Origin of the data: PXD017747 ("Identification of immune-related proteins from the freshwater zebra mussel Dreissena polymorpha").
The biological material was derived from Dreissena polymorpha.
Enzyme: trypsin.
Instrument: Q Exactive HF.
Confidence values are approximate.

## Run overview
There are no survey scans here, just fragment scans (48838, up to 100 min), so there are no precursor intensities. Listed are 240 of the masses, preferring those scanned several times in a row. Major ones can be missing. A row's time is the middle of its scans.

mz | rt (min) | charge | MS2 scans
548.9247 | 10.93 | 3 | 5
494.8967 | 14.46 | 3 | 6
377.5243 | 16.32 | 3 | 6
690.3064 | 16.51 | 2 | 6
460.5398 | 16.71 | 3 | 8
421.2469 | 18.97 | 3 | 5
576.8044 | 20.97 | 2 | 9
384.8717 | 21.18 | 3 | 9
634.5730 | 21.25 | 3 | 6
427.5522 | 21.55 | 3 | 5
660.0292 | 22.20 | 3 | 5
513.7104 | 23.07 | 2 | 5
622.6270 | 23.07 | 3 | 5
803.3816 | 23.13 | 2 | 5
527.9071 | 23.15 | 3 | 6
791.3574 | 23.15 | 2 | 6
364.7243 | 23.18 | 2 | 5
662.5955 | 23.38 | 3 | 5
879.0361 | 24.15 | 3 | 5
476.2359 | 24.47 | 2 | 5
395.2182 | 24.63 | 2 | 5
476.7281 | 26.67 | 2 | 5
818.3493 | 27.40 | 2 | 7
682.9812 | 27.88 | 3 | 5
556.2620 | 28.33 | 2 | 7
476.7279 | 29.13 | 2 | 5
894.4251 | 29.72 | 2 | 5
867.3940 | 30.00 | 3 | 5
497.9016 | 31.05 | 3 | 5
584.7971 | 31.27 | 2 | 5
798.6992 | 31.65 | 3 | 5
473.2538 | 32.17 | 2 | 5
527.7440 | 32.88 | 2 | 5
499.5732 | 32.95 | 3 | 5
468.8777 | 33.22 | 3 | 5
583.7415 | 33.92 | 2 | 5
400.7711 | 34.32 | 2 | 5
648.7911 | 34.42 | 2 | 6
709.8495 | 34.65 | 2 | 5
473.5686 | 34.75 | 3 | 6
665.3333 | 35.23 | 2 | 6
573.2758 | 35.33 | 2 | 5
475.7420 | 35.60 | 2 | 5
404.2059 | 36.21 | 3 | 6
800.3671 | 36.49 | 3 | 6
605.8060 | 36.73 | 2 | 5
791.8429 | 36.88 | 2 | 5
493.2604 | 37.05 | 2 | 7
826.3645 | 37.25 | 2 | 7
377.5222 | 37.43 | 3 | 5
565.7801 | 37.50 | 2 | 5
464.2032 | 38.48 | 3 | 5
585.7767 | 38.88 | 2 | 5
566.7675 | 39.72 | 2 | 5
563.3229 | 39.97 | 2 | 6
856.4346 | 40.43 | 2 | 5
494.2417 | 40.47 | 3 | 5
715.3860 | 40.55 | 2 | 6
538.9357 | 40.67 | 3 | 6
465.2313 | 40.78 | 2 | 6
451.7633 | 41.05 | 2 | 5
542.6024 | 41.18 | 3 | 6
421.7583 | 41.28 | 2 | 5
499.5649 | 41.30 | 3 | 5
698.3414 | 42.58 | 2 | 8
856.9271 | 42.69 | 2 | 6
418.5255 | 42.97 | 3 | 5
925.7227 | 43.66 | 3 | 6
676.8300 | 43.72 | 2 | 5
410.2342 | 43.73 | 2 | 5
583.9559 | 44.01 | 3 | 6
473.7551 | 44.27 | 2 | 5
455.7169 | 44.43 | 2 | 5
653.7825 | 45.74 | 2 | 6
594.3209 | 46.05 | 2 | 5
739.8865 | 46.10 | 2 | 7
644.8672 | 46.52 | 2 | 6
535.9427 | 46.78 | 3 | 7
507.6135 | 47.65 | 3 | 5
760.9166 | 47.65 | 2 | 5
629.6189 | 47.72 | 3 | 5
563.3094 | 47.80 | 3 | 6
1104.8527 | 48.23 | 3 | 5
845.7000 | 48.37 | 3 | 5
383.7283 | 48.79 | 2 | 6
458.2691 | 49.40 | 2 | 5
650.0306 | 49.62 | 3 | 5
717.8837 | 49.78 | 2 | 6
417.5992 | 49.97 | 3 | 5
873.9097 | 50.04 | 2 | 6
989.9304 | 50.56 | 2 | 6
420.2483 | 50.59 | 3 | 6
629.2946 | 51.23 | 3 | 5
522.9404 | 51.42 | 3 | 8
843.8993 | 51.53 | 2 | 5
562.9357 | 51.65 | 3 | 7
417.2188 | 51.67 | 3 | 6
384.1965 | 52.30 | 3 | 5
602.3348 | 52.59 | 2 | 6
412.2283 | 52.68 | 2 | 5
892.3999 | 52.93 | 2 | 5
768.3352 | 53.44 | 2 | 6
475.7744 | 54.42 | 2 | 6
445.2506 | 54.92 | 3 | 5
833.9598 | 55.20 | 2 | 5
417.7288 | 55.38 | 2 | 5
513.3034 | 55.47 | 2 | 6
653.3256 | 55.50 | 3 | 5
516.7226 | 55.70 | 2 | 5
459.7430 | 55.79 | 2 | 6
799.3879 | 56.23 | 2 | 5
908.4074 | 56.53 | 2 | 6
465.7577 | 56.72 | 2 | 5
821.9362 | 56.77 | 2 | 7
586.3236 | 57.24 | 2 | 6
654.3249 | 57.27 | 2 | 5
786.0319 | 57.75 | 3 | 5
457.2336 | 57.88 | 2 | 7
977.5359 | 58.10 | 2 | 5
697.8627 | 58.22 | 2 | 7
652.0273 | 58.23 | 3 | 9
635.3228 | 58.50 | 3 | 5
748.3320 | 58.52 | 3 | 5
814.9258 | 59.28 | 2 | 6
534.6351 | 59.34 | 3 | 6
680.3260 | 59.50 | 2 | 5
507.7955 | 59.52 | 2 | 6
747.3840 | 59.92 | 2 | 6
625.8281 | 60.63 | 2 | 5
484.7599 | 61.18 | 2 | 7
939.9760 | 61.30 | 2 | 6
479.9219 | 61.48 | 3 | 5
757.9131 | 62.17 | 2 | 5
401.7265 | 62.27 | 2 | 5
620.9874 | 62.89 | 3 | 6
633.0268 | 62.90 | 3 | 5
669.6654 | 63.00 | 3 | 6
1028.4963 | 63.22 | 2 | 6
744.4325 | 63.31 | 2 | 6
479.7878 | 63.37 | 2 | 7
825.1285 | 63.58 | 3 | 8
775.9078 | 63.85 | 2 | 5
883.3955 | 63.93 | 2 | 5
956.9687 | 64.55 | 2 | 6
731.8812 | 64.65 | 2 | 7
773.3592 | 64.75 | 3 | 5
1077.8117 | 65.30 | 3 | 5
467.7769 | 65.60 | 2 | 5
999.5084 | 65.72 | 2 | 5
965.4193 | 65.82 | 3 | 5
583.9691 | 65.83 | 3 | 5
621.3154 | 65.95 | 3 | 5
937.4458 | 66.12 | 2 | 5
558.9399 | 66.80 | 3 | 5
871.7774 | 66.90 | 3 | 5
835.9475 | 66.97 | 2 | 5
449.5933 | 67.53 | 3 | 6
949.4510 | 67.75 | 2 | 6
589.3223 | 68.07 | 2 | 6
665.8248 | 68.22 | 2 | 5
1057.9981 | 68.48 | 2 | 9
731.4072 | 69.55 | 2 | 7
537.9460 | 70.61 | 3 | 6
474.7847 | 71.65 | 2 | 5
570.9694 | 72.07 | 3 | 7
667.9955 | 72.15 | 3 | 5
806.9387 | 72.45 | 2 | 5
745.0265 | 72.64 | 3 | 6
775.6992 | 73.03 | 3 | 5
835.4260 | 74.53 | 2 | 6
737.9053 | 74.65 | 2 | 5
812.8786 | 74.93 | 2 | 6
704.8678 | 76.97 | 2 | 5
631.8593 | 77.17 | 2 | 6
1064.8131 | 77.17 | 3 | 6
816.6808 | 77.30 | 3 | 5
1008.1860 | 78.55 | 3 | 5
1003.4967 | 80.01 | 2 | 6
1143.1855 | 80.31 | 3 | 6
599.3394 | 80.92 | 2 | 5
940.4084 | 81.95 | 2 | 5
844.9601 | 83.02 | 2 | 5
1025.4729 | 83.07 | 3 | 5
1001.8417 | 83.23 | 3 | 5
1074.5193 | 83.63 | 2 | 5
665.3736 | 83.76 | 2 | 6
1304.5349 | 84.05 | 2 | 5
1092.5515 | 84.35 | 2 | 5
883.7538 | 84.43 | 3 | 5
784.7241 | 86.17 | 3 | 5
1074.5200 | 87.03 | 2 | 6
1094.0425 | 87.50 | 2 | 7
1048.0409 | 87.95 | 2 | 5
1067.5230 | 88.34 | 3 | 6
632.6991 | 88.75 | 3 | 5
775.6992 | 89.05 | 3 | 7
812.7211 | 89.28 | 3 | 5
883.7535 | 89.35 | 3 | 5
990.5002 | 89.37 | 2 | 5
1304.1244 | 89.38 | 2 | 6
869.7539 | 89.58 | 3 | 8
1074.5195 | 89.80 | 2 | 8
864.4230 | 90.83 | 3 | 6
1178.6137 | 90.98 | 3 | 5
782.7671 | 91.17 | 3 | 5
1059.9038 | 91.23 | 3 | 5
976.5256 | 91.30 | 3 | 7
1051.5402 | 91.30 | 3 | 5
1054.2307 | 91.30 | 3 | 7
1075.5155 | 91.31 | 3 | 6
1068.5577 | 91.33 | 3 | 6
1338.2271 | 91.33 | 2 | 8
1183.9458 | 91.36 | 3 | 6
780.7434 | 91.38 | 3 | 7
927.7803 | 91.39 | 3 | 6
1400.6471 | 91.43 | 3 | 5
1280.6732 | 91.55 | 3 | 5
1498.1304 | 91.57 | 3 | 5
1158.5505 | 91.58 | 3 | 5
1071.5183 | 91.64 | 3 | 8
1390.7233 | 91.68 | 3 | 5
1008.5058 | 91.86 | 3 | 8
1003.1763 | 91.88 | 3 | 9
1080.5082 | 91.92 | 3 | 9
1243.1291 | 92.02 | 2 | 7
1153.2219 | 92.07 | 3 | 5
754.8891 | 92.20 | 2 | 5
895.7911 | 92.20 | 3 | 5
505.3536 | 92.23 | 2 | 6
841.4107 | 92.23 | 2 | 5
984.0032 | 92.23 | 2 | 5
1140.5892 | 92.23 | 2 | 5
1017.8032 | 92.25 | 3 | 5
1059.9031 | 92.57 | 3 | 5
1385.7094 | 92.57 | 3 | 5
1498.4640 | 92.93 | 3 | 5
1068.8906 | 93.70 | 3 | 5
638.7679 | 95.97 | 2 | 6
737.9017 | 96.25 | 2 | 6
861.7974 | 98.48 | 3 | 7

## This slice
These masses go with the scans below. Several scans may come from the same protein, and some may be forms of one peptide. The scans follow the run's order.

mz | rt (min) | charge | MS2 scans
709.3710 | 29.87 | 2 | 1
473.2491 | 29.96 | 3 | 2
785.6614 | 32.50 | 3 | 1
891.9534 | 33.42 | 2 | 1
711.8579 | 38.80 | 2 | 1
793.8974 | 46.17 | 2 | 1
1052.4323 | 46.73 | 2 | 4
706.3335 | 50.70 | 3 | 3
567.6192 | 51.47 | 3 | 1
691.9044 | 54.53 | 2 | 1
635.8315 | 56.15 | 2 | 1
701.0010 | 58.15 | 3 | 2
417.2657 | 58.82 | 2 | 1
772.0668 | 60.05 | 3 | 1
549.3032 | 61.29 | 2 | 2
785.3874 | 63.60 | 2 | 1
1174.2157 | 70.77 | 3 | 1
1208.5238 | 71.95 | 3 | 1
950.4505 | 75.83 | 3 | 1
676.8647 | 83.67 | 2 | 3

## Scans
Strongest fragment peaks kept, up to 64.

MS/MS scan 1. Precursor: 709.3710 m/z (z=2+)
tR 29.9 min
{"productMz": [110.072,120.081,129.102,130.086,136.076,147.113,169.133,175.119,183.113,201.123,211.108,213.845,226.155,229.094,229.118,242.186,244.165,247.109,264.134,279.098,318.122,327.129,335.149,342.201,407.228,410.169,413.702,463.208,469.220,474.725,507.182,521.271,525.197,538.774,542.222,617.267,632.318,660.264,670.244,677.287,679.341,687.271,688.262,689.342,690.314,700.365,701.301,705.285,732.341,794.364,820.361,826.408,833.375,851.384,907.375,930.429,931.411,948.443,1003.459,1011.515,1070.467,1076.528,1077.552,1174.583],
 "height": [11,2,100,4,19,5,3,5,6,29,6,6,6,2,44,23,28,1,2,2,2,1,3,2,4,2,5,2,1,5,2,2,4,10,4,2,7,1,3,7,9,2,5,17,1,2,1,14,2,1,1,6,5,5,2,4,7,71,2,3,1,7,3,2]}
ID: EVIKPGDGTNYPK
Chance of being right: 99%
From: peptidylprolyl isomerase (DPMN_176995, A0A9D4EAW6)
Labelled peaks: 129.102 (y1-H2O); 130.086 (y1-NH3); 136.076 (immonium Y); 147.113 (y1); 201.123 (a2); 211.108 (b2-H2O); 226.155 (y2-H2O); 229.118 (b2); 242.186 (int. IK); 244.165 (y2); 327.129 (int. PGDG); 342.201 (b3); 407.228 (y3); 474.725 (y9(2+)); 521.271 (y4); 538.774 (y10(2+)); 542.222 (int. PGDGTN); 679.341 (y6); 700.365 (precursor-H2O(2+)); 794.364 (y7); 833.375 (y8-H2O); 851.384 (y8); 930.429 (y9-H2O); 931.411 (y9-NH3); 948.443 (y9); 1011.515 (b10); 1076.528 (y10); 1174.583 (b11)

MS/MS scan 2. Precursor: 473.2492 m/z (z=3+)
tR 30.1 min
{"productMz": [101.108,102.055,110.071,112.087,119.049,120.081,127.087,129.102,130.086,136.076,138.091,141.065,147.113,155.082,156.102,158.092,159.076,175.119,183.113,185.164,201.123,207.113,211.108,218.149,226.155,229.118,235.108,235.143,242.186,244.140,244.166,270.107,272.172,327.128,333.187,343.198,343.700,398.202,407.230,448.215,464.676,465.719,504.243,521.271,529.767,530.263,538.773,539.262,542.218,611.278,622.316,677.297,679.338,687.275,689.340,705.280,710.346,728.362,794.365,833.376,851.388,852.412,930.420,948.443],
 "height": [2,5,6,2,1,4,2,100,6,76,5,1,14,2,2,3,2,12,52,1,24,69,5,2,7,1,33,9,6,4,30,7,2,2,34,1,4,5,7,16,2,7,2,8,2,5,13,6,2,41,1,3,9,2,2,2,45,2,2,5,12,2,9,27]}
Same neutral mass as scan 1, at another charge and at about the same time. Shared peaks include scan 1's y2, y3, y4, y6, y7, y8, y9 and y10(2+).
ID: EVIKPGDGTNYPK
Chance of being right: 99%
From: peptidylprolyl isomerase (DPMN_176995, A0A9D4EAW6)
Labelled peaks: 101.108 (immonium K); 102.055 (a1); 129.102 (y1-H2O); 130.086 (y1-NH3); 136.076 (immonium Y); 147.113 (y1); 201.123 (a2); 211.108 (b2-H2O); 226.155 (y2-H2O); 229.118 (b2); 244.166 (y2); 270.107 (int. PGD); 327.128 (int. PGDG); 398.202 (int. KPGD); 407.230 (y3); 465.719 (y9-H2O(2+)); 504.243 (y4-NH3); 521.271 (y4); 529.767 (y10-H2O(2+)); 530.263 (y10-NH3(2+)); 538.773 (y10(2+)); 542.218 (int. PGDGTN); 622.316 (y5); 679.338 (y6); 794.365 (y7); 833.376 (y8-H2O); 851.388 (y8); 930.420 (y9-H2O); 948.443 (y9)

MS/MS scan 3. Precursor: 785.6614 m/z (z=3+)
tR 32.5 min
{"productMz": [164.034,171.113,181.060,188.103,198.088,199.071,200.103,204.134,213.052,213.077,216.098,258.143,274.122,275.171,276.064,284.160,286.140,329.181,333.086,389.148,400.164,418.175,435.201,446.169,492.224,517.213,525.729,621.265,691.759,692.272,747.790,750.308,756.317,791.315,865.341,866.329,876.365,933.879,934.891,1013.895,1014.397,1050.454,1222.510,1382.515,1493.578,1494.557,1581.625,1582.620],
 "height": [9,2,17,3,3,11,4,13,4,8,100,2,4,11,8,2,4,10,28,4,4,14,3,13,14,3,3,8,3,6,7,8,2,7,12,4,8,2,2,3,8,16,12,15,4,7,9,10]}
ID: SQIC(+57.02)DGIAQC(+57.02)GDGKDEEGC(+57.02)AGK
Chance of being right: 99%
From: Ig-like domain-containing protein (DPMN_071256, A0A9D3Z289)
Labelled peaks: 171.113 (int. GI); 188.103 (a2); 198.088 (b2-H2O); 199.071 (b2-NH3); 200.103 (int. AQ); 204.134 (y2); 216.098 (b2); 258.143 (y3-NH3); 274.122 (int. IC(+57.02)); 275.171 (y3); 276.064 (int. C(+57.02)D); 286.140 (int. DGI); 329.181 (b3); 333.086 (int. C(+57.02)DG); 389.148 (int. IC(+57.02)D); 418.175 (y4-NH3); 435.201 (y4); 446.169 (int. IC(+57.02)DG); 492.224 (y5); 517.213 (y10-NH3(2+)); 525.729 (y10(2+)); 621.265 (y6); 750.308 (y7); 791.315 (y15(2+)); 865.341 (y8); 876.365 (y17(2+)); 933.879 (y18(2+)); 1013.895 (y19(2+)); 1050.454 (y10); 1222.510 (y12); 1382.515 (y13); 1581.625 (y15); 1582.620 (y15 isotope)

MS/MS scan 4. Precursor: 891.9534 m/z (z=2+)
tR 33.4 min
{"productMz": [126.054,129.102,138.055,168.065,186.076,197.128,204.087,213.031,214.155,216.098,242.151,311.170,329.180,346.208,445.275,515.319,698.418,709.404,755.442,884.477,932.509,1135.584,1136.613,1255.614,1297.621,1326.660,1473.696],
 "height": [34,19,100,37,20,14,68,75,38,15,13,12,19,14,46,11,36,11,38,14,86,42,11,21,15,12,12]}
ID: QISQANQEEGPGVVQAK
Chance of being right: 99%
From: ATPase V1 complex subunit H C-terminal domain-containing protein (DPMN_183171, A0A9D4I3D5)
Labelled peaks: 129.102 (y1-H2O); 214.155 (a2); 242.151 (b2); 311.170 (b3-H2O); 329.180 (b3); 346.208 (y3); 445.275 (y4); 698.418 (y7); 755.442 (y8); 884.477 (y9); 1255.614 (y12); 1326.660 (y13)

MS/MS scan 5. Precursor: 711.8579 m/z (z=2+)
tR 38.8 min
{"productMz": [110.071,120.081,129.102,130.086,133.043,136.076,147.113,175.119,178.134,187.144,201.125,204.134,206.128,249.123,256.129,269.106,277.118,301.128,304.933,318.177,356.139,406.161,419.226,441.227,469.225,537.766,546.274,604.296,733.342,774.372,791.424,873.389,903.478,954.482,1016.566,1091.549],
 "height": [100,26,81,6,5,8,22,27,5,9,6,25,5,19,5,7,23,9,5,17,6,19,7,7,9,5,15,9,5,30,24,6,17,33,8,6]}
ID: LSMHYTGTLTNGK
Chance of being right: 99%
From: peptidylprolyl isomerase (DPMN_176995, A0A9D4EAW6)
Labelled peaks: 110.071 (immonium H); 129.102 (y1-H2O); 130.086 (y1-NH3); 136.076 (immonium Y); 147.113 (y1); 201.125 (b2); 204.134 (y2); 269.106 (int. MH); 301.128 (int. HY); 318.177 (y3); 356.139 (int. SMH); 419.226 (y4); 441.227 (a4); 469.225 (b4); 537.766 (y10-NH3(2+)); 546.274 (y10(2+)); 733.342 (b6); 791.424 (y8); 873.389 (b8-H2O); 954.482 (y9); 1091.549 (y10)

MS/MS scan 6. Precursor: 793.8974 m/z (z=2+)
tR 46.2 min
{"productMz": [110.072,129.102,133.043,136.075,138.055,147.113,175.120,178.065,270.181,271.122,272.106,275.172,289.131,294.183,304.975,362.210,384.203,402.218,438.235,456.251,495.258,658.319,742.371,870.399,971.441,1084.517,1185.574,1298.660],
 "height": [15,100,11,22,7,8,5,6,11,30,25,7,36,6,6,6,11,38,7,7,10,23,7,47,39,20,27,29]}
ID: C(+57.02)KLTITPDYGYGAK
Chance of being right: 99%
From: peptidylprolyl isomerase (DPMN_176995, A0A9D4EAW6)
Labelled peaks: 129.102 (y1-H2O); 133.043 (a1); 136.075 (immonium Y); 147.113 (y1); 271.122 (b2-H2O); 272.106 (b2-NH3); 275.172 (y3); 289.131 (b2); 384.203 (b3-H2O); 402.218 (b3); 438.235 (y4); 495.258 (y5); 658.319 (y6); 870.399 (y8); 971.441 (y9); 1084.517 (y10); 1185.574 (y11); 1298.660 (y12)

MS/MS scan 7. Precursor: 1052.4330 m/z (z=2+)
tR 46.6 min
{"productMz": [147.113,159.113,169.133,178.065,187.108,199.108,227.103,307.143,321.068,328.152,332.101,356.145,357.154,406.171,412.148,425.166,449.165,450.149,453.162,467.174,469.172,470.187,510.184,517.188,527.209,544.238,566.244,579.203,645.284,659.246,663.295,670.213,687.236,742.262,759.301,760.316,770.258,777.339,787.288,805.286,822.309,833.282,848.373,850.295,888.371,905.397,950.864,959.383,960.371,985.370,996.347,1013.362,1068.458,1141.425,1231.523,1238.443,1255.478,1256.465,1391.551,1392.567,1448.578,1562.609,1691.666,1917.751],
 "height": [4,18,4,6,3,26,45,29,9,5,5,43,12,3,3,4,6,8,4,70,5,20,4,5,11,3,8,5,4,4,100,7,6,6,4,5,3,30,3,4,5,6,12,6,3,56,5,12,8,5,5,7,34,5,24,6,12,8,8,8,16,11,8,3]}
ID: SVPEENGC(+57.02)YYGANPVC(+57.02)C(+57.02)K
Chance of being right: 99%
From: Uncharacterized protein (DPMN_187041, A0A9D4I8P9)
Labelled peaks: 147.113 (y1); 159.113 (a2); 187.108 (b2); 199.108 (int. PE-CO); 227.103 (int. PE); 307.143 (y2); 321.068 (int. C(+57.02)C(+57.02)); 332.101 (int. NGC(+57.02)); 356.145 (int. PEE); 406.171 (int. YGAN); 449.165 (y3-H2O); 450.149 (y3-NH3); 467.174 (y3); 470.187 (int. PEEN); 517.188 (int. PVC(+57.02)C(+57.02)); 527.209 (int. PEENG); 566.244 (y4); 663.295 (y5); 687.236 (int. PEENGC(+57.02)); 760.316 (y6-NH3); 777.339 (y6); 848.373 (y7); 888.371 (y8-NH3); 905.397 (y8); 950.864 (y16-NH3(2+)); 959.383 (y16(2+)); 1068.458 (y9); 1231.523 (y10); 1391.551 (y11); 1448.578 (y12); 1562.609 (y13); 1691.666 (y14); 1917.751 (y16)

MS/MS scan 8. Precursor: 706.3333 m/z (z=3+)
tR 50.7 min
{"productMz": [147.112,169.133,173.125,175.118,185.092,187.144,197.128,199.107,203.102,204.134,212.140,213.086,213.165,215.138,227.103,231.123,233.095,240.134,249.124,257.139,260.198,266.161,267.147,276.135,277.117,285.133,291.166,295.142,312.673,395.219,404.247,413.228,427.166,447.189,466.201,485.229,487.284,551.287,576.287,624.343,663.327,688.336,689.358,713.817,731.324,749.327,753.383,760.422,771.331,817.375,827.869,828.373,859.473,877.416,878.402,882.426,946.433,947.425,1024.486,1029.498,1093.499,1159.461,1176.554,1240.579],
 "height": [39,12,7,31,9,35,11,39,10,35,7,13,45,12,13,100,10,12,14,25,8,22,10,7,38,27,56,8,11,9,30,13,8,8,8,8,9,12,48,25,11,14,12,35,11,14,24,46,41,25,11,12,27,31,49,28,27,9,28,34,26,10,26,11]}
ID: KHFETSFFFEEHM(+15.99)ISGK
Chance of being right: 99%
From: Uncharacterized protein (DPMN_187041, A0A9D4I8P9)
Labelled peaks: 147.112 (y1); 204.134 (y2); 266.161 (b2); 291.166 (y3); 395.219 (b3-H2O); 404.247 (y4); 413.228 (b3); 487.284 (y5-CH4SO); 551.287 (y5); 624.343 (y6-CH4SO); 688.336 (y6); 753.383 (y7-CH4SO); 817.375 (y7); 877.416 (b7); 882.426 (y8-CH4SO); 946.433 (y8); 1024.486 (b8); 1029.498 (y9-CH4SO); 1093.499 (y9); 1240.579 (y10)

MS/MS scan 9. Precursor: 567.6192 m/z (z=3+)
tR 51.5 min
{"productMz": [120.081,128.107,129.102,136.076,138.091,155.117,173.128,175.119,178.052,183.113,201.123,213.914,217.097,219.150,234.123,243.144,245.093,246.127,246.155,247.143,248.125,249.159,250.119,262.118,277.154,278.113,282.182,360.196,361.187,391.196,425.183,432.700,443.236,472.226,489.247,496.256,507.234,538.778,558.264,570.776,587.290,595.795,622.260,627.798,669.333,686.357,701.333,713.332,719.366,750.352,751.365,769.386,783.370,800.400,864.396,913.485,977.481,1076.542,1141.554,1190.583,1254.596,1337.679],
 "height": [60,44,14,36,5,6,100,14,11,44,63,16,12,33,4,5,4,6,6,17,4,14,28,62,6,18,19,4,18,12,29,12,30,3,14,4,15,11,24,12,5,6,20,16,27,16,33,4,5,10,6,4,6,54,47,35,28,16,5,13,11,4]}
ID: VTVFNYINKDM(+15.99)NAR
Chance of being right: 99%
From: Uncharacterized protein (DPMN_187041, A0A9D4I8P9)
Labelled peaks: 120.081 (immonium F); 136.076 (immonium Y); 173.128 (a2); 175.119 (y1); 183.113 (b2-H2O); 201.123 (b2); 219.150 (int. VF-CO); 234.123 (int. FN-CO); 243.144 (int. NK); 246.155 (y2); 247.143 (int. VF); 249.159 (int. YI-CO); 250.119 (int. NY-CO); 262.118 (int. FN); 277.154 (int. YI); 278.113 (int. NY); 282.182 (b3-H2O); 360.196 (y3); 361.187 (int. VFN); 391.196 (int. NYI); 425.183 (int. FNY); 432.700 (y7(2+)); 443.236 (y4-CH4SO); 489.247 (y8(2+)); 507.234 (y4); 538.778 (y9-CH4SO(2+)); 558.264 (y5-CH4SO); 570.776 (y9(2+)); 595.795 (y10-CH4SO(2+)); 622.260 (y5); 627.798 (y10(2+)); 669.333 (y11-CH4SO(2+)); 686.357 (y6-CH4SO); 701.333 (y11(2+)); 750.352 (y6); 800.400 (y7-CH4SO); 864.396 (y7); 913.485 (y8-CH4SO); 977.481 (y8); 1076.542 (y9-CH4SO); 1190.583 (y10-CH4SO); 1254.596 (y10)

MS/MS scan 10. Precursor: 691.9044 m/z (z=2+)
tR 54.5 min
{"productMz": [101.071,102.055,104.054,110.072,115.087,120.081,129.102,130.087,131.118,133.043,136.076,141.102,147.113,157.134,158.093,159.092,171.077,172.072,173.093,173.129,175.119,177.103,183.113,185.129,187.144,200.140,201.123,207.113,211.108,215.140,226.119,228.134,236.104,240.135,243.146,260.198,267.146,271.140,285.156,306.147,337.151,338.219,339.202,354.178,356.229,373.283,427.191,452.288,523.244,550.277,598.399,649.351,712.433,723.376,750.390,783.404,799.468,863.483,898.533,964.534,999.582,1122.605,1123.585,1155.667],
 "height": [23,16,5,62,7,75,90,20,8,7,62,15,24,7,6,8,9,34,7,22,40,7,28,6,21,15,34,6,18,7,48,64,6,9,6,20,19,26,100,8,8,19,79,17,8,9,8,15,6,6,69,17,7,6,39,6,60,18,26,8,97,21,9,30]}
ID: INGVTVSNPQILK
Chance of being right: 99%
From: Ig-like domain-containing protein (DPMN_071256, A0A9D3Z289)
Labelled peaks: 101.071 (immonium Q); 129.102 (y1-H2O); 130.087 (y1-NH3); 147.113 (y1); 200.140 (a2); 211.108 (b2-NH3); 228.134 (b2); 260.198 (y2); 267.146 (b3-H2O); 271.140 (int. NGV); 285.156 (b3); 339.202 (int. PQI); 373.283 (y3); 427.191 (int. SNPQ); 452.288 (int. PQIL); 598.399 (y5); 712.433 (y6); 799.468 (y7); 898.533 (y8); 999.582 (y9); 1155.667 (y11)

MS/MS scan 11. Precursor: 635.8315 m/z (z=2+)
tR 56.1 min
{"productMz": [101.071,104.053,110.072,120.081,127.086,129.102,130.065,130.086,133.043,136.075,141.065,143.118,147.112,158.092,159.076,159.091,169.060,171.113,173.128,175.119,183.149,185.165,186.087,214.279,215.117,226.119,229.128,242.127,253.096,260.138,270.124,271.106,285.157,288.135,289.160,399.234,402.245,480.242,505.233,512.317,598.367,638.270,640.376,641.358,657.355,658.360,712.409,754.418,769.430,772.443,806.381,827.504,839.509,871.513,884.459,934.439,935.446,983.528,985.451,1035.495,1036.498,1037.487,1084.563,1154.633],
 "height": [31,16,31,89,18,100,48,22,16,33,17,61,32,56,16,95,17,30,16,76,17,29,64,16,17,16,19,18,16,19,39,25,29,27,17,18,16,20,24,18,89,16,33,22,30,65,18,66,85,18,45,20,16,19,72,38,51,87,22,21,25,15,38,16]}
ID: WTVDGNPVINR
Chance of being right: 99%
From: Ig-like domain-containing protein (DPMN_071256, A0A9D3Z289)
Labelled peaks: 158.092 (y1-NH3); 159.091 (immonium W); 175.119 (y1); 260.138 (a2); 270.124 (b2-H2O); 288.135 (b2); 289.160 (y2); 402.245 (y3); 598.367 (y5); 712.409 (y6); 769.430 (y7); 884.459 (y8); 983.528 (y9); 1084.563 (y10)
Looks chimeric with: LRELQNLTGAGIMNSER/3 at m/z 634.67, with 399.234 (b3); 505.233 (y4); 512.317 (b4); 640.376 (b5); 754.418 (b6); 806.381 (y7); 934.439 (y9); 1035.495 (y10)

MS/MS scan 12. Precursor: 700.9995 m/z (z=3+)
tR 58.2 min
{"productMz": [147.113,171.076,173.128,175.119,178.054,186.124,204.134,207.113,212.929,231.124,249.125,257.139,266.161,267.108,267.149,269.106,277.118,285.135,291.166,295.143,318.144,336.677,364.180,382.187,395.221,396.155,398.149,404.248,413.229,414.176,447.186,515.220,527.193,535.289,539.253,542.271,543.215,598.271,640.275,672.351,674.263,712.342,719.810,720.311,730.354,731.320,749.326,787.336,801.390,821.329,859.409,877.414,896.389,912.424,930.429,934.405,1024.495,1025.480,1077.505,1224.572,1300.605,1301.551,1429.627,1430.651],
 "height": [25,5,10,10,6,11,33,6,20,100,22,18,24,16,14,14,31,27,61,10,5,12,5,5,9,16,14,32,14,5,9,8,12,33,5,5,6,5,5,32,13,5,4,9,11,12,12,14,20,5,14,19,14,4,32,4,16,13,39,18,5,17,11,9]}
Compared with scan 8, this peptide measures about 16.00 Da lighter. Recurring here: that scan's b2, b3, b7, b8, y1, y2, y3 and y4. Moved by the same mass: that scan's y5 to 535.289, y6 to 672.351, y7 to 801.390, y8 to 930.429, y9 to 1077.505.
ID: KHFETSFFFEEHMISGK
Chance of being right: 99%
From: Uncharacterized protein (DPMN_187041, A0A9D4I8P9)
Labelled peaks: 147.113 (y1); 186.124 (y2-H2O); 204.134 (y2); 249.125 (int. FE-CO); 257.139 (int. HF-CO); 266.161 (b2); 267.108 (int. EH); 267.149 (int. FF-CO); 269.106 (int. HM); 277.118 (int. FE); 285.135 (int. HF); 291.166 (y3); 295.143 (int. FF); 336.677 (y6(2+)); 382.187 (int. HMI); 395.221 (b3-H2O); 398.149 (int. EHM); 404.248 (y4); 413.229 (b3); 414.176 (int. HFE); 527.193 (int. EEHM); 535.289 (y5); 539.253 (y9(2+)); 542.271 (b4); 543.215 (int. FEEH); 672.351 (y6); 712.342 (b6-H2O); 730.354 (b6); 801.390 (y7); 859.409 (b7-H2O); 877.414 (b7); 912.424 (y8-H2O); 930.429 (y8); 1024.495 (b8); 1077.505 (y9); 1224.572 (y10); 1300.605 (b10); 1429.627 (b11)

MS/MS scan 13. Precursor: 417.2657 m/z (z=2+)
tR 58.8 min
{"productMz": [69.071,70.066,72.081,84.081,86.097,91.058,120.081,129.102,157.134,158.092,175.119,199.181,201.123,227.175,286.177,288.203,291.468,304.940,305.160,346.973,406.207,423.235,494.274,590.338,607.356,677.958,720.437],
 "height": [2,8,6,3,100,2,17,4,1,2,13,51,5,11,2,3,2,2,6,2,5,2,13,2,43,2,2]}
ID: IILATFR
Chance of being right: 90%
From: ATPase V1 complex subunit H C-terminal domain-containing protein (DPMN_183171, A0A9D4I3D5)
Labelled peaks: 86.097 (immonium L/I); 120.081 (immonium F); 158.092 (y1-NH3); 175.119 (y1); 199.181 (a2); 227.175 (b2); 286.177 (int. LAT); 305.160 (y2-NH3); 406.207 (y3-NH3); 423.235 (y3); 494.274 (y4); 590.338 (y5-NH3); 607.356 (y5); 720.437 (y6)

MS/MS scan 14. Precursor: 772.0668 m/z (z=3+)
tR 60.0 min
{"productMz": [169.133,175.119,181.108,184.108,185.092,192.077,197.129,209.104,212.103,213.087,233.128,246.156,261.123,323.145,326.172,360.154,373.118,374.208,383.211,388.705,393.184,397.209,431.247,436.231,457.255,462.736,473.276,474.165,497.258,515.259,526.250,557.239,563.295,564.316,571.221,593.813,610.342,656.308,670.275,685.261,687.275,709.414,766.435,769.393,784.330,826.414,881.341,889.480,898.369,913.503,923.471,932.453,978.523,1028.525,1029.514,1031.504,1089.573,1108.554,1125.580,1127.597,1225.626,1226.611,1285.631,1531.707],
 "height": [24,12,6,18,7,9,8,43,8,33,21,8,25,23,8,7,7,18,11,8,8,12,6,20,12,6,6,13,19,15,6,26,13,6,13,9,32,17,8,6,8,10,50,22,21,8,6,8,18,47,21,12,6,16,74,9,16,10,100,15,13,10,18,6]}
ID: AHNLKPDIAEPVPYIVC(+57.02)YSK
Chance of being right: 99%
From: Uncharacterized protein (DPMN_187041, A0A9D4I8P9)
Labelled peaks: 181.108 (a2); 209.104 (b2); 323.145 (b3); 326.172 (int. PDI); 374.208 (int. PYI); 388.705 (b7(2+)); 397.209 (y3); 436.231 (b4); 473.276 (int. VPYI); 515.259 (y8(2+)); 526.250 (int. PDIAE); 557.239 (y4); 593.813 (b11(2+)); 656.308 (y5); 769.393 (y6); 889.480 (b8); 932.453 (y7); 1029.514 (y8); 1089.573 (b10); 1225.626 (y10)

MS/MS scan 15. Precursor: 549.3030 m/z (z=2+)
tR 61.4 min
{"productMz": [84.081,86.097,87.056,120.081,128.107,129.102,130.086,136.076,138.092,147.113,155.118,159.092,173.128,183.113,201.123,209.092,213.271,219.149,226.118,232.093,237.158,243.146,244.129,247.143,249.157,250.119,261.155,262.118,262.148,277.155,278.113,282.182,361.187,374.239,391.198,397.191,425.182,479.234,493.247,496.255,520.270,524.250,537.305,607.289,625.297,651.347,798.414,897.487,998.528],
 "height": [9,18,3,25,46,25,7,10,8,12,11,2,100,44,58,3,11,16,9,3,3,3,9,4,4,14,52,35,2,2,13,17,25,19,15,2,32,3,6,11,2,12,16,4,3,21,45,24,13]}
Relative to scan 9, the neutral mass is about 603.24 Da lighter. Recurring here: that scan's b2. Moved by the same mass: scan 9's y6 to 147.113 (y1 here), y7 to 261.155 (y2 here), y8 to 374.239 (y3 here), y10 to 651.347 (y5 here).
ID: VTVFNYINK
Chance of being right: 99%
From: Uncharacterized protein (DPMN_187041, A0A9D4I8P9)
Labelled peaks: 84.081 (immonium K-NH3); 86.097 (immonium L/I); 87.056 (immonium N); 120.081 (immonium F); 129.102 (y1-H2O); 130.086 (y1-NH3); 136.076 (immonium Y); 147.113 (y1); 173.128 (a2); 183.113 (b2-H2O); 201.123 (b2); 219.149 (int. VF-CO); 243.146 (y2-H2O); 244.129 (y2-NH3); 247.143 (int. VF); 249.157 (int. YI-CO); 250.119 (int. NY-CO); 261.155 (y2); 262.118 (int. FN); 277.155 (int. YI); 278.113 (int. NY); 282.182 (b3-H2O); 361.187 (int. VFN); 374.239 (y3); 391.198 (y6-NH3(2+)); 425.182 (int. FNY); 520.270 (y4-NH3); 524.250 (int. VFNY); 537.305 (y4); 651.347 (y5); 798.414 (y6); 897.487 (y7); 998.528 (y8)

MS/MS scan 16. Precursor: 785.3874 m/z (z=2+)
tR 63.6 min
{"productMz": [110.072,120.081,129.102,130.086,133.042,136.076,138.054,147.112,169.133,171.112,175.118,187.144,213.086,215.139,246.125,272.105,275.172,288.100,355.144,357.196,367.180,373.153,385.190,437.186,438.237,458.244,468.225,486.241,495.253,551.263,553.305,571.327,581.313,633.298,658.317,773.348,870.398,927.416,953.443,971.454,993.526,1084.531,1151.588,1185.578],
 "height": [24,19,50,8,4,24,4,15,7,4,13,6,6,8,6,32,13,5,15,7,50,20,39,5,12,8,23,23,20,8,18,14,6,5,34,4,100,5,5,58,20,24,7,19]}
Against scan 6, this peptide measures about 17.02 Da lighter. Recurring here: that scan's y3, y4, y5, y6, y8, y9, y10 and y11. Shifted by that mass: that scan's b2 to 272.105, b3 to 385.190.
ID: C(+39.99)KLTITPDYGYGAK
Chance of being right: 75%
From: peptidylprolyl isomerase (DPMN_176995, A0A9D4EAW6), if the peptide is right
Labelled peaks: 129.102 (y1-H2O); 130.086 (y1-NH3); 136.076 (immonium Y); 147.112 (y1); 187.144 (int. LT-CO); 213.086 (int. PD); 215.139 (int. LT); 272.105 (b2); 275.172 (y3); 357.196 (a3); 367.180 (b3-H2O); 385.190 (b3); 438.237 (y4); 458.244 (a4); 468.225 (b4-H2O); 486.241 (b4); 495.253 (y5); 581.313 (b5-H2O); 658.317 (y6); 773.348 (y7); 870.398 (y8); 953.443 (y9-H2O); 971.454 (y9); 1084.531 (y10); 1185.578 (y11)

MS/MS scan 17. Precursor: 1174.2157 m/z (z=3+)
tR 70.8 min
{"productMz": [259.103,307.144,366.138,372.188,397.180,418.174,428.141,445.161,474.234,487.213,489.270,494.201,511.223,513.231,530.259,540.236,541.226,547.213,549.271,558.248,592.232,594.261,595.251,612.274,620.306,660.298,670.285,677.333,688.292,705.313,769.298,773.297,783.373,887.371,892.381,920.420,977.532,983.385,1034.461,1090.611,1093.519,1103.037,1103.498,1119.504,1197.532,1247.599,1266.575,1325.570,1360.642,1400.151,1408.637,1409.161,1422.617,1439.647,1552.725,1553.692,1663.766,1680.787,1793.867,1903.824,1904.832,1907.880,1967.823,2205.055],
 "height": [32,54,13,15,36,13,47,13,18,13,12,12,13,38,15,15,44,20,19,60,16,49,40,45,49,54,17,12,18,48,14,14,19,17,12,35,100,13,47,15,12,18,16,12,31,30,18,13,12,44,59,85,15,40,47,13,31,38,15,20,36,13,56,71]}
ID: ADSGNLFPGNQNTPAENIQLNQYNHYALEC(+57.02)K
Chance of being right: 99%
From: Ig-like domain-containing protein (DPMN_071256, A0A9D3Z289)
Labelled peaks: 259.103 (int. SGN); 307.144 (y2); 372.188 (int. SGNL); 397.180 (int. PGNQ); 418.174 (y3-H2O); 428.141 (b5-NH3); 445.161 (b5); 511.223 (int. PGNQN); 530.259 (a6); 540.236 (b6-H2O); 541.226 (b6-NH3); 549.271 (y4); 558.248 (b6); 612.274 (int. PGNQNT); 620.306 (y5); 688.292 (b7-NH3); 705.313 (b7); 783.373 (y6); 920.420 (y7); 1034.461 (y8); 1103.037 (y18(2+)); 1197.532 (y9); 1325.570 (y10); 1360.642 (b25-H2O(2+)); 1400.151 (y24-NH3(2+)); 1408.637 (y24(2+)); 1422.617 (y11-NH3); 1439.647 (y11); 1552.725 (y12); 1663.766 (y13-NH3); 1680.787 (y13); 1793.867 (y14); 1907.880 (y15); 2205.055 (y18)

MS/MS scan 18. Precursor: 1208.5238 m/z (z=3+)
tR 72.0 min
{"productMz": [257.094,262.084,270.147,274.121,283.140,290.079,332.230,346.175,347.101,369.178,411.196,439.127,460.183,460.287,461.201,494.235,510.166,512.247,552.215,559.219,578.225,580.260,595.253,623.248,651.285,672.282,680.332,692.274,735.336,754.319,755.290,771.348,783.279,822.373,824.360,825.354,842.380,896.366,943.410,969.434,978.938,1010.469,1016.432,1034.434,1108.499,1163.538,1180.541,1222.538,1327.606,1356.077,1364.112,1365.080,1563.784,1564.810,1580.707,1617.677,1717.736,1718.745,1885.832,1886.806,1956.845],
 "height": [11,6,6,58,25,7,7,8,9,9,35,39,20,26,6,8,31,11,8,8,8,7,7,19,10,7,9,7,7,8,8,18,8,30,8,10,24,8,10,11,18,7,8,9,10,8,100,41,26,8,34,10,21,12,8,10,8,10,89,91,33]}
ID: LC(+57.02)YDAC(+57.02)IPNAQTC(+57.02)VAPATC(+57.02)EFPNFSC(+57.02)DQGKK with an M+1 precursor
Chance of being right: 98%
From: Ig-like domain-containing protein (DPMN_071256, A0A9D3Z289)
Labelled peaks: 262.084 (int. TC(+57.02)); 274.121 (b2); 283.140 (int. PNA); 290.079 (int. C(+57.02)E); 332.230 (y3); 347.101 (int. DAC(+57.02)); 411.196 (int. PNAQ); 439.127 (int. C(+57.02)YD); 460.183 (int. DAC(+57.02)I); 460.287 (y4); 510.166 (int. C(+57.02)YDA); 512.247 (int. PNAQT); 552.215 (b4); 559.219 (int. PATC(+57.02)E); 595.253 (a5); 623.248 (b5); 735.336 (y6); 783.279 (b6); 822.373 (y7); 896.366 (b7); 943.410 (y16(2+)); 969.434 (y8); 978.938 (y17(2+)); 1108.499 (y19(2+)); 1180.541 (y10); 1327.606 (y11); 1364.112 (y24(2+)); 1717.736 (y14); 1718.745 (y14 isotope); 1885.832 (y16); 1956.845 (y17)

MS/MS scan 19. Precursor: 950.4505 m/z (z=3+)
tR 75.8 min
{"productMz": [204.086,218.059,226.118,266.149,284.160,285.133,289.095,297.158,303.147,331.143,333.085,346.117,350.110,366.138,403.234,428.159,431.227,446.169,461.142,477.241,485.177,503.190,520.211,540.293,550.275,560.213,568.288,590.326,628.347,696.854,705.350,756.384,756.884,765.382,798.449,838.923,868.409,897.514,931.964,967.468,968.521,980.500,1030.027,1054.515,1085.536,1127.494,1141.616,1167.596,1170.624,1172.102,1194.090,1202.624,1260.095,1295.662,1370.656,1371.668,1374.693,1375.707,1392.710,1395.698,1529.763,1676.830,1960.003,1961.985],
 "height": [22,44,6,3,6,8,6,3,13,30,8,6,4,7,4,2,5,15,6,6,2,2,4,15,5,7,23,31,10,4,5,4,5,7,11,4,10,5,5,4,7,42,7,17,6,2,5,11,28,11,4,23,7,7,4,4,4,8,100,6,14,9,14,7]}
ID: C(+57.02)GLDGC(+57.02)QVPSVFHPQLSVYDISSQR
Chance of being right: 75%
Labelled peaks: 218.059 (b2); 226.118 (int. PQ); 266.149 (int. VPS-H2O); 284.160 (int. VPS); 285.133 (int. FH); 289.095 (int. C(+57.02)Q); 303.147 (a3); 331.143 (b3); 333.085 (int. DGC(+57.02)); 346.117 (int. GC(+57.02)Q); 428.159 (b4-H2O); 431.227 (int. PSVF); 446.169 (b4); 461.142 (int. DGC(+57.02)Q); 477.241 (y4); 485.177 (b5-H2O); 503.190 (b5); 568.288 (int. PSVFH); 590.326 (y5); 696.854 (y12(2+)); 705.350 (y6); 756.384 (y13-H2O(2+)); 756.884 (y13-NH3(2+)); 765.382 (y13(2+)); 838.923 (y14(2+)); 868.409 (y7); 931.964 (y16(2+)); 967.468 (y8); 980.500 (y17(2+)); 1030.027 (y18(2+)); 1054.515 (y9); 1085.536 (y19-NH3(2+)); 1167.596 (y10); 1194.090 (y21-NH3(2+)); 1260.095 (y22(2+)); 1295.662 (y11); 1374.693 (y12-H2O); 1392.710 (y12); 1529.763 (y13); 1676.830 (y14); 1960.003 (y17)

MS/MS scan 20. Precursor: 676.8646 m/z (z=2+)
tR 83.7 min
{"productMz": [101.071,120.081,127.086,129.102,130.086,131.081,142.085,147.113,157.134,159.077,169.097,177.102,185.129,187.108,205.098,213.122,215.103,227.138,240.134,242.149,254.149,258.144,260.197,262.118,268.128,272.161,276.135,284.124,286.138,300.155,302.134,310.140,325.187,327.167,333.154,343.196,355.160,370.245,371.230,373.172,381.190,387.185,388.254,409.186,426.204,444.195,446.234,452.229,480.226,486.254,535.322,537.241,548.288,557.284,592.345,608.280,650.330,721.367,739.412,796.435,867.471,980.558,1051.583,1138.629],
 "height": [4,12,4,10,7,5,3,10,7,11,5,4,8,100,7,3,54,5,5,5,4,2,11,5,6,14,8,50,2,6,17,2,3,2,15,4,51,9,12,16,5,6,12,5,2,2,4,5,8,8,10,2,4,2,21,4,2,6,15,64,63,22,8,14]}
ID: DVSALAGFGFQLK
Chance of being right: 99%
From: Uncharacterized protein (DPMN_187041, A0A9D4I8P9)
Labelled peaks: 101.071 (immonium Q); 120.081 (immonium F); 129.102 (y1-H2O); 130.086 (y1-NH3); 131.081 (int. SA-CO); 147.113 (y1); 157.134 (int. AL-CO); 159.077 (int. SA); 177.102 (int. GF-CO); 185.129 (int. AL); 187.108 (a2); 205.098 (int. GF); 215.103 (b2); 240.134 (int. VSA-H2O); 242.149 (int. QL); 254.149 (int. SAL-H2O); 258.144 (int. VSA); 260.197 (y2); 262.118 (int. GFG); 272.161 (int. SAL); 276.135 (int. FQ); 284.124 (b3-H2O); 302.134 (b3); 333.154 (int. GFQ); 343.196 (int. SALA); 355.160 (b4-H2O); 370.245 (y3-H2O); 371.230 (y3-NH3); 373.172 (b4); 388.254 (y3); 409.186 (int. GFGF); 480.226 (int. FGFQ); 486.254 (b5); 535.322 (y4); 592.345 (y5); 739.412 (y6); 796.435 (y7); 867.471 (y8); 980.558 (y9); 1051.583 (y10); 1138.629 (y11)

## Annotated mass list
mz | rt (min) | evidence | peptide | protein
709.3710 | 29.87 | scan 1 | EVIKPGDGTNYPK | peptidylprolyl isomerase (A0A9D4EAW6)
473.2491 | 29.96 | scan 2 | EVIKPGDGTNYPK | peptidylprolyl isomerase (A0A9D4EAW6)
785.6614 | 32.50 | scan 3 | SQIC(+57.02)DGIAQC(+57.02)GDGKDEEGC(+57.02)AGK | Ig-like domain-containing protein (A0A9D3Z289)
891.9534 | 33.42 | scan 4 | QISQANQEEGPGVVQAK | ATPase V1 complex subunit H C-terminal domain-containing protein (A0A9D4I3D5)
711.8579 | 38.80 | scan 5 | LSMHYTGTLTNGK | peptidylprolyl isomerase (A0A9D4EAW6)
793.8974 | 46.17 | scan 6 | C(+57.02)KLTITPDYGYGAK | peptidylprolyl isomerase (A0A9D4EAW6)
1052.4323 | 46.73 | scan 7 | SVPEENGC(+57.02)YYGANPVC(+57.02)C(+57.02)K | Uncharacterized protein (A0A9D4I8P9)
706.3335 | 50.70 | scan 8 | KHFETSFFFEEHM(+15.99)ISGK | Uncharacterized protein (A0A9D4I8P9)
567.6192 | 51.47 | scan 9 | VTVFNYINKDM(+15.99)NAR | Uncharacterized protein (A0A9D4I8P9)
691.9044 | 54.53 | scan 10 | INGVTVSNPQILK | Ig-like domain-containing protein (A0A9D3Z289)
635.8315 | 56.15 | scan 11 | WTVDGNPVINR | Ig-like domain-containing protein (A0A9D3Z289)
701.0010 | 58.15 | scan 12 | KHFETSFFFEEHMISGK | Uncharacterized protein (A0A9D4I8P9)
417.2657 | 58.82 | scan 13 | IILATFR | ATPase V1 complex subunit H C-terminal domain-containing protein (A0A9D4I3D5)
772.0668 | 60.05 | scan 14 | AHNLKPDIAEPVPYIVC(+57.02)YSK | Uncharacterized protein (A0A9D4I8P9)
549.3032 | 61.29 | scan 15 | VTVFNYINK | Uncharacterized protein (A0A9D4I8P9)
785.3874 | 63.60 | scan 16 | C(+39.99)KLTITPDYGYGAK (uncertain) | peptidylprolyl isomerase (A0A9D4EAW6), if the peptide is right
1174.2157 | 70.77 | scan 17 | ADSGNLFPGNQNTPAENIQLNQYNHYALEC(+57.02)K | Ig-like domain-containing protein (A0A9D3Z289)
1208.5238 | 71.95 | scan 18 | LC(+57.02)YDAC(+57.02)IPNAQTC(+57.02)VAPATC(+57.02)EFPNFSC(+57.02)DQGKK with an M+1 precursor | Ig-like domain-containing protein (A0A9D3Z289)
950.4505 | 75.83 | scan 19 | C(+57.02)GLDGC(+57.02)QVPSVFHPQLSVYDISSQR (uncertain) | -
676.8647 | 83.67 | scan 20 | DVSALAGFGFQLK | Uncharacterized protein (A0A9D4I8P9)

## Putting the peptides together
- Scans 1, 2, 5 and 6: 3 peptides of peptidylprolyl isomerase (DPMN_176995, A0A9D4EAW6). These scans cover residues 6-18, 23-35 and 73-86 of its 93 residues. Scan 16 may belong here too.
- Scans 3, 10, 11, 17 and 18: 5 peptides of Ig-like domain-containing protein (DPMN_071256, A0A9D3Z289). These scans cover residues 60-70, 118-148, 212-224, 425-455 and 460-481 of its 805 residues.
- Scans 4 and 13: 2 peptides of ATPase V1 complex subunit H C-terminal domain-containing protein (DPMN_183171, A0A9D4I3D5). These scans cover residues 337-343 and 523-539 of its 540 residues.
- Scans 7, 8, 9, 12, 14, 15 and 20: 6 peptides of Uncharacterized protein (DPMN_187041, A0A9D4I8P9). These scans cover residues 652-669, 687-706, 759-771, 774-790 and 852-865 of its 896 residues.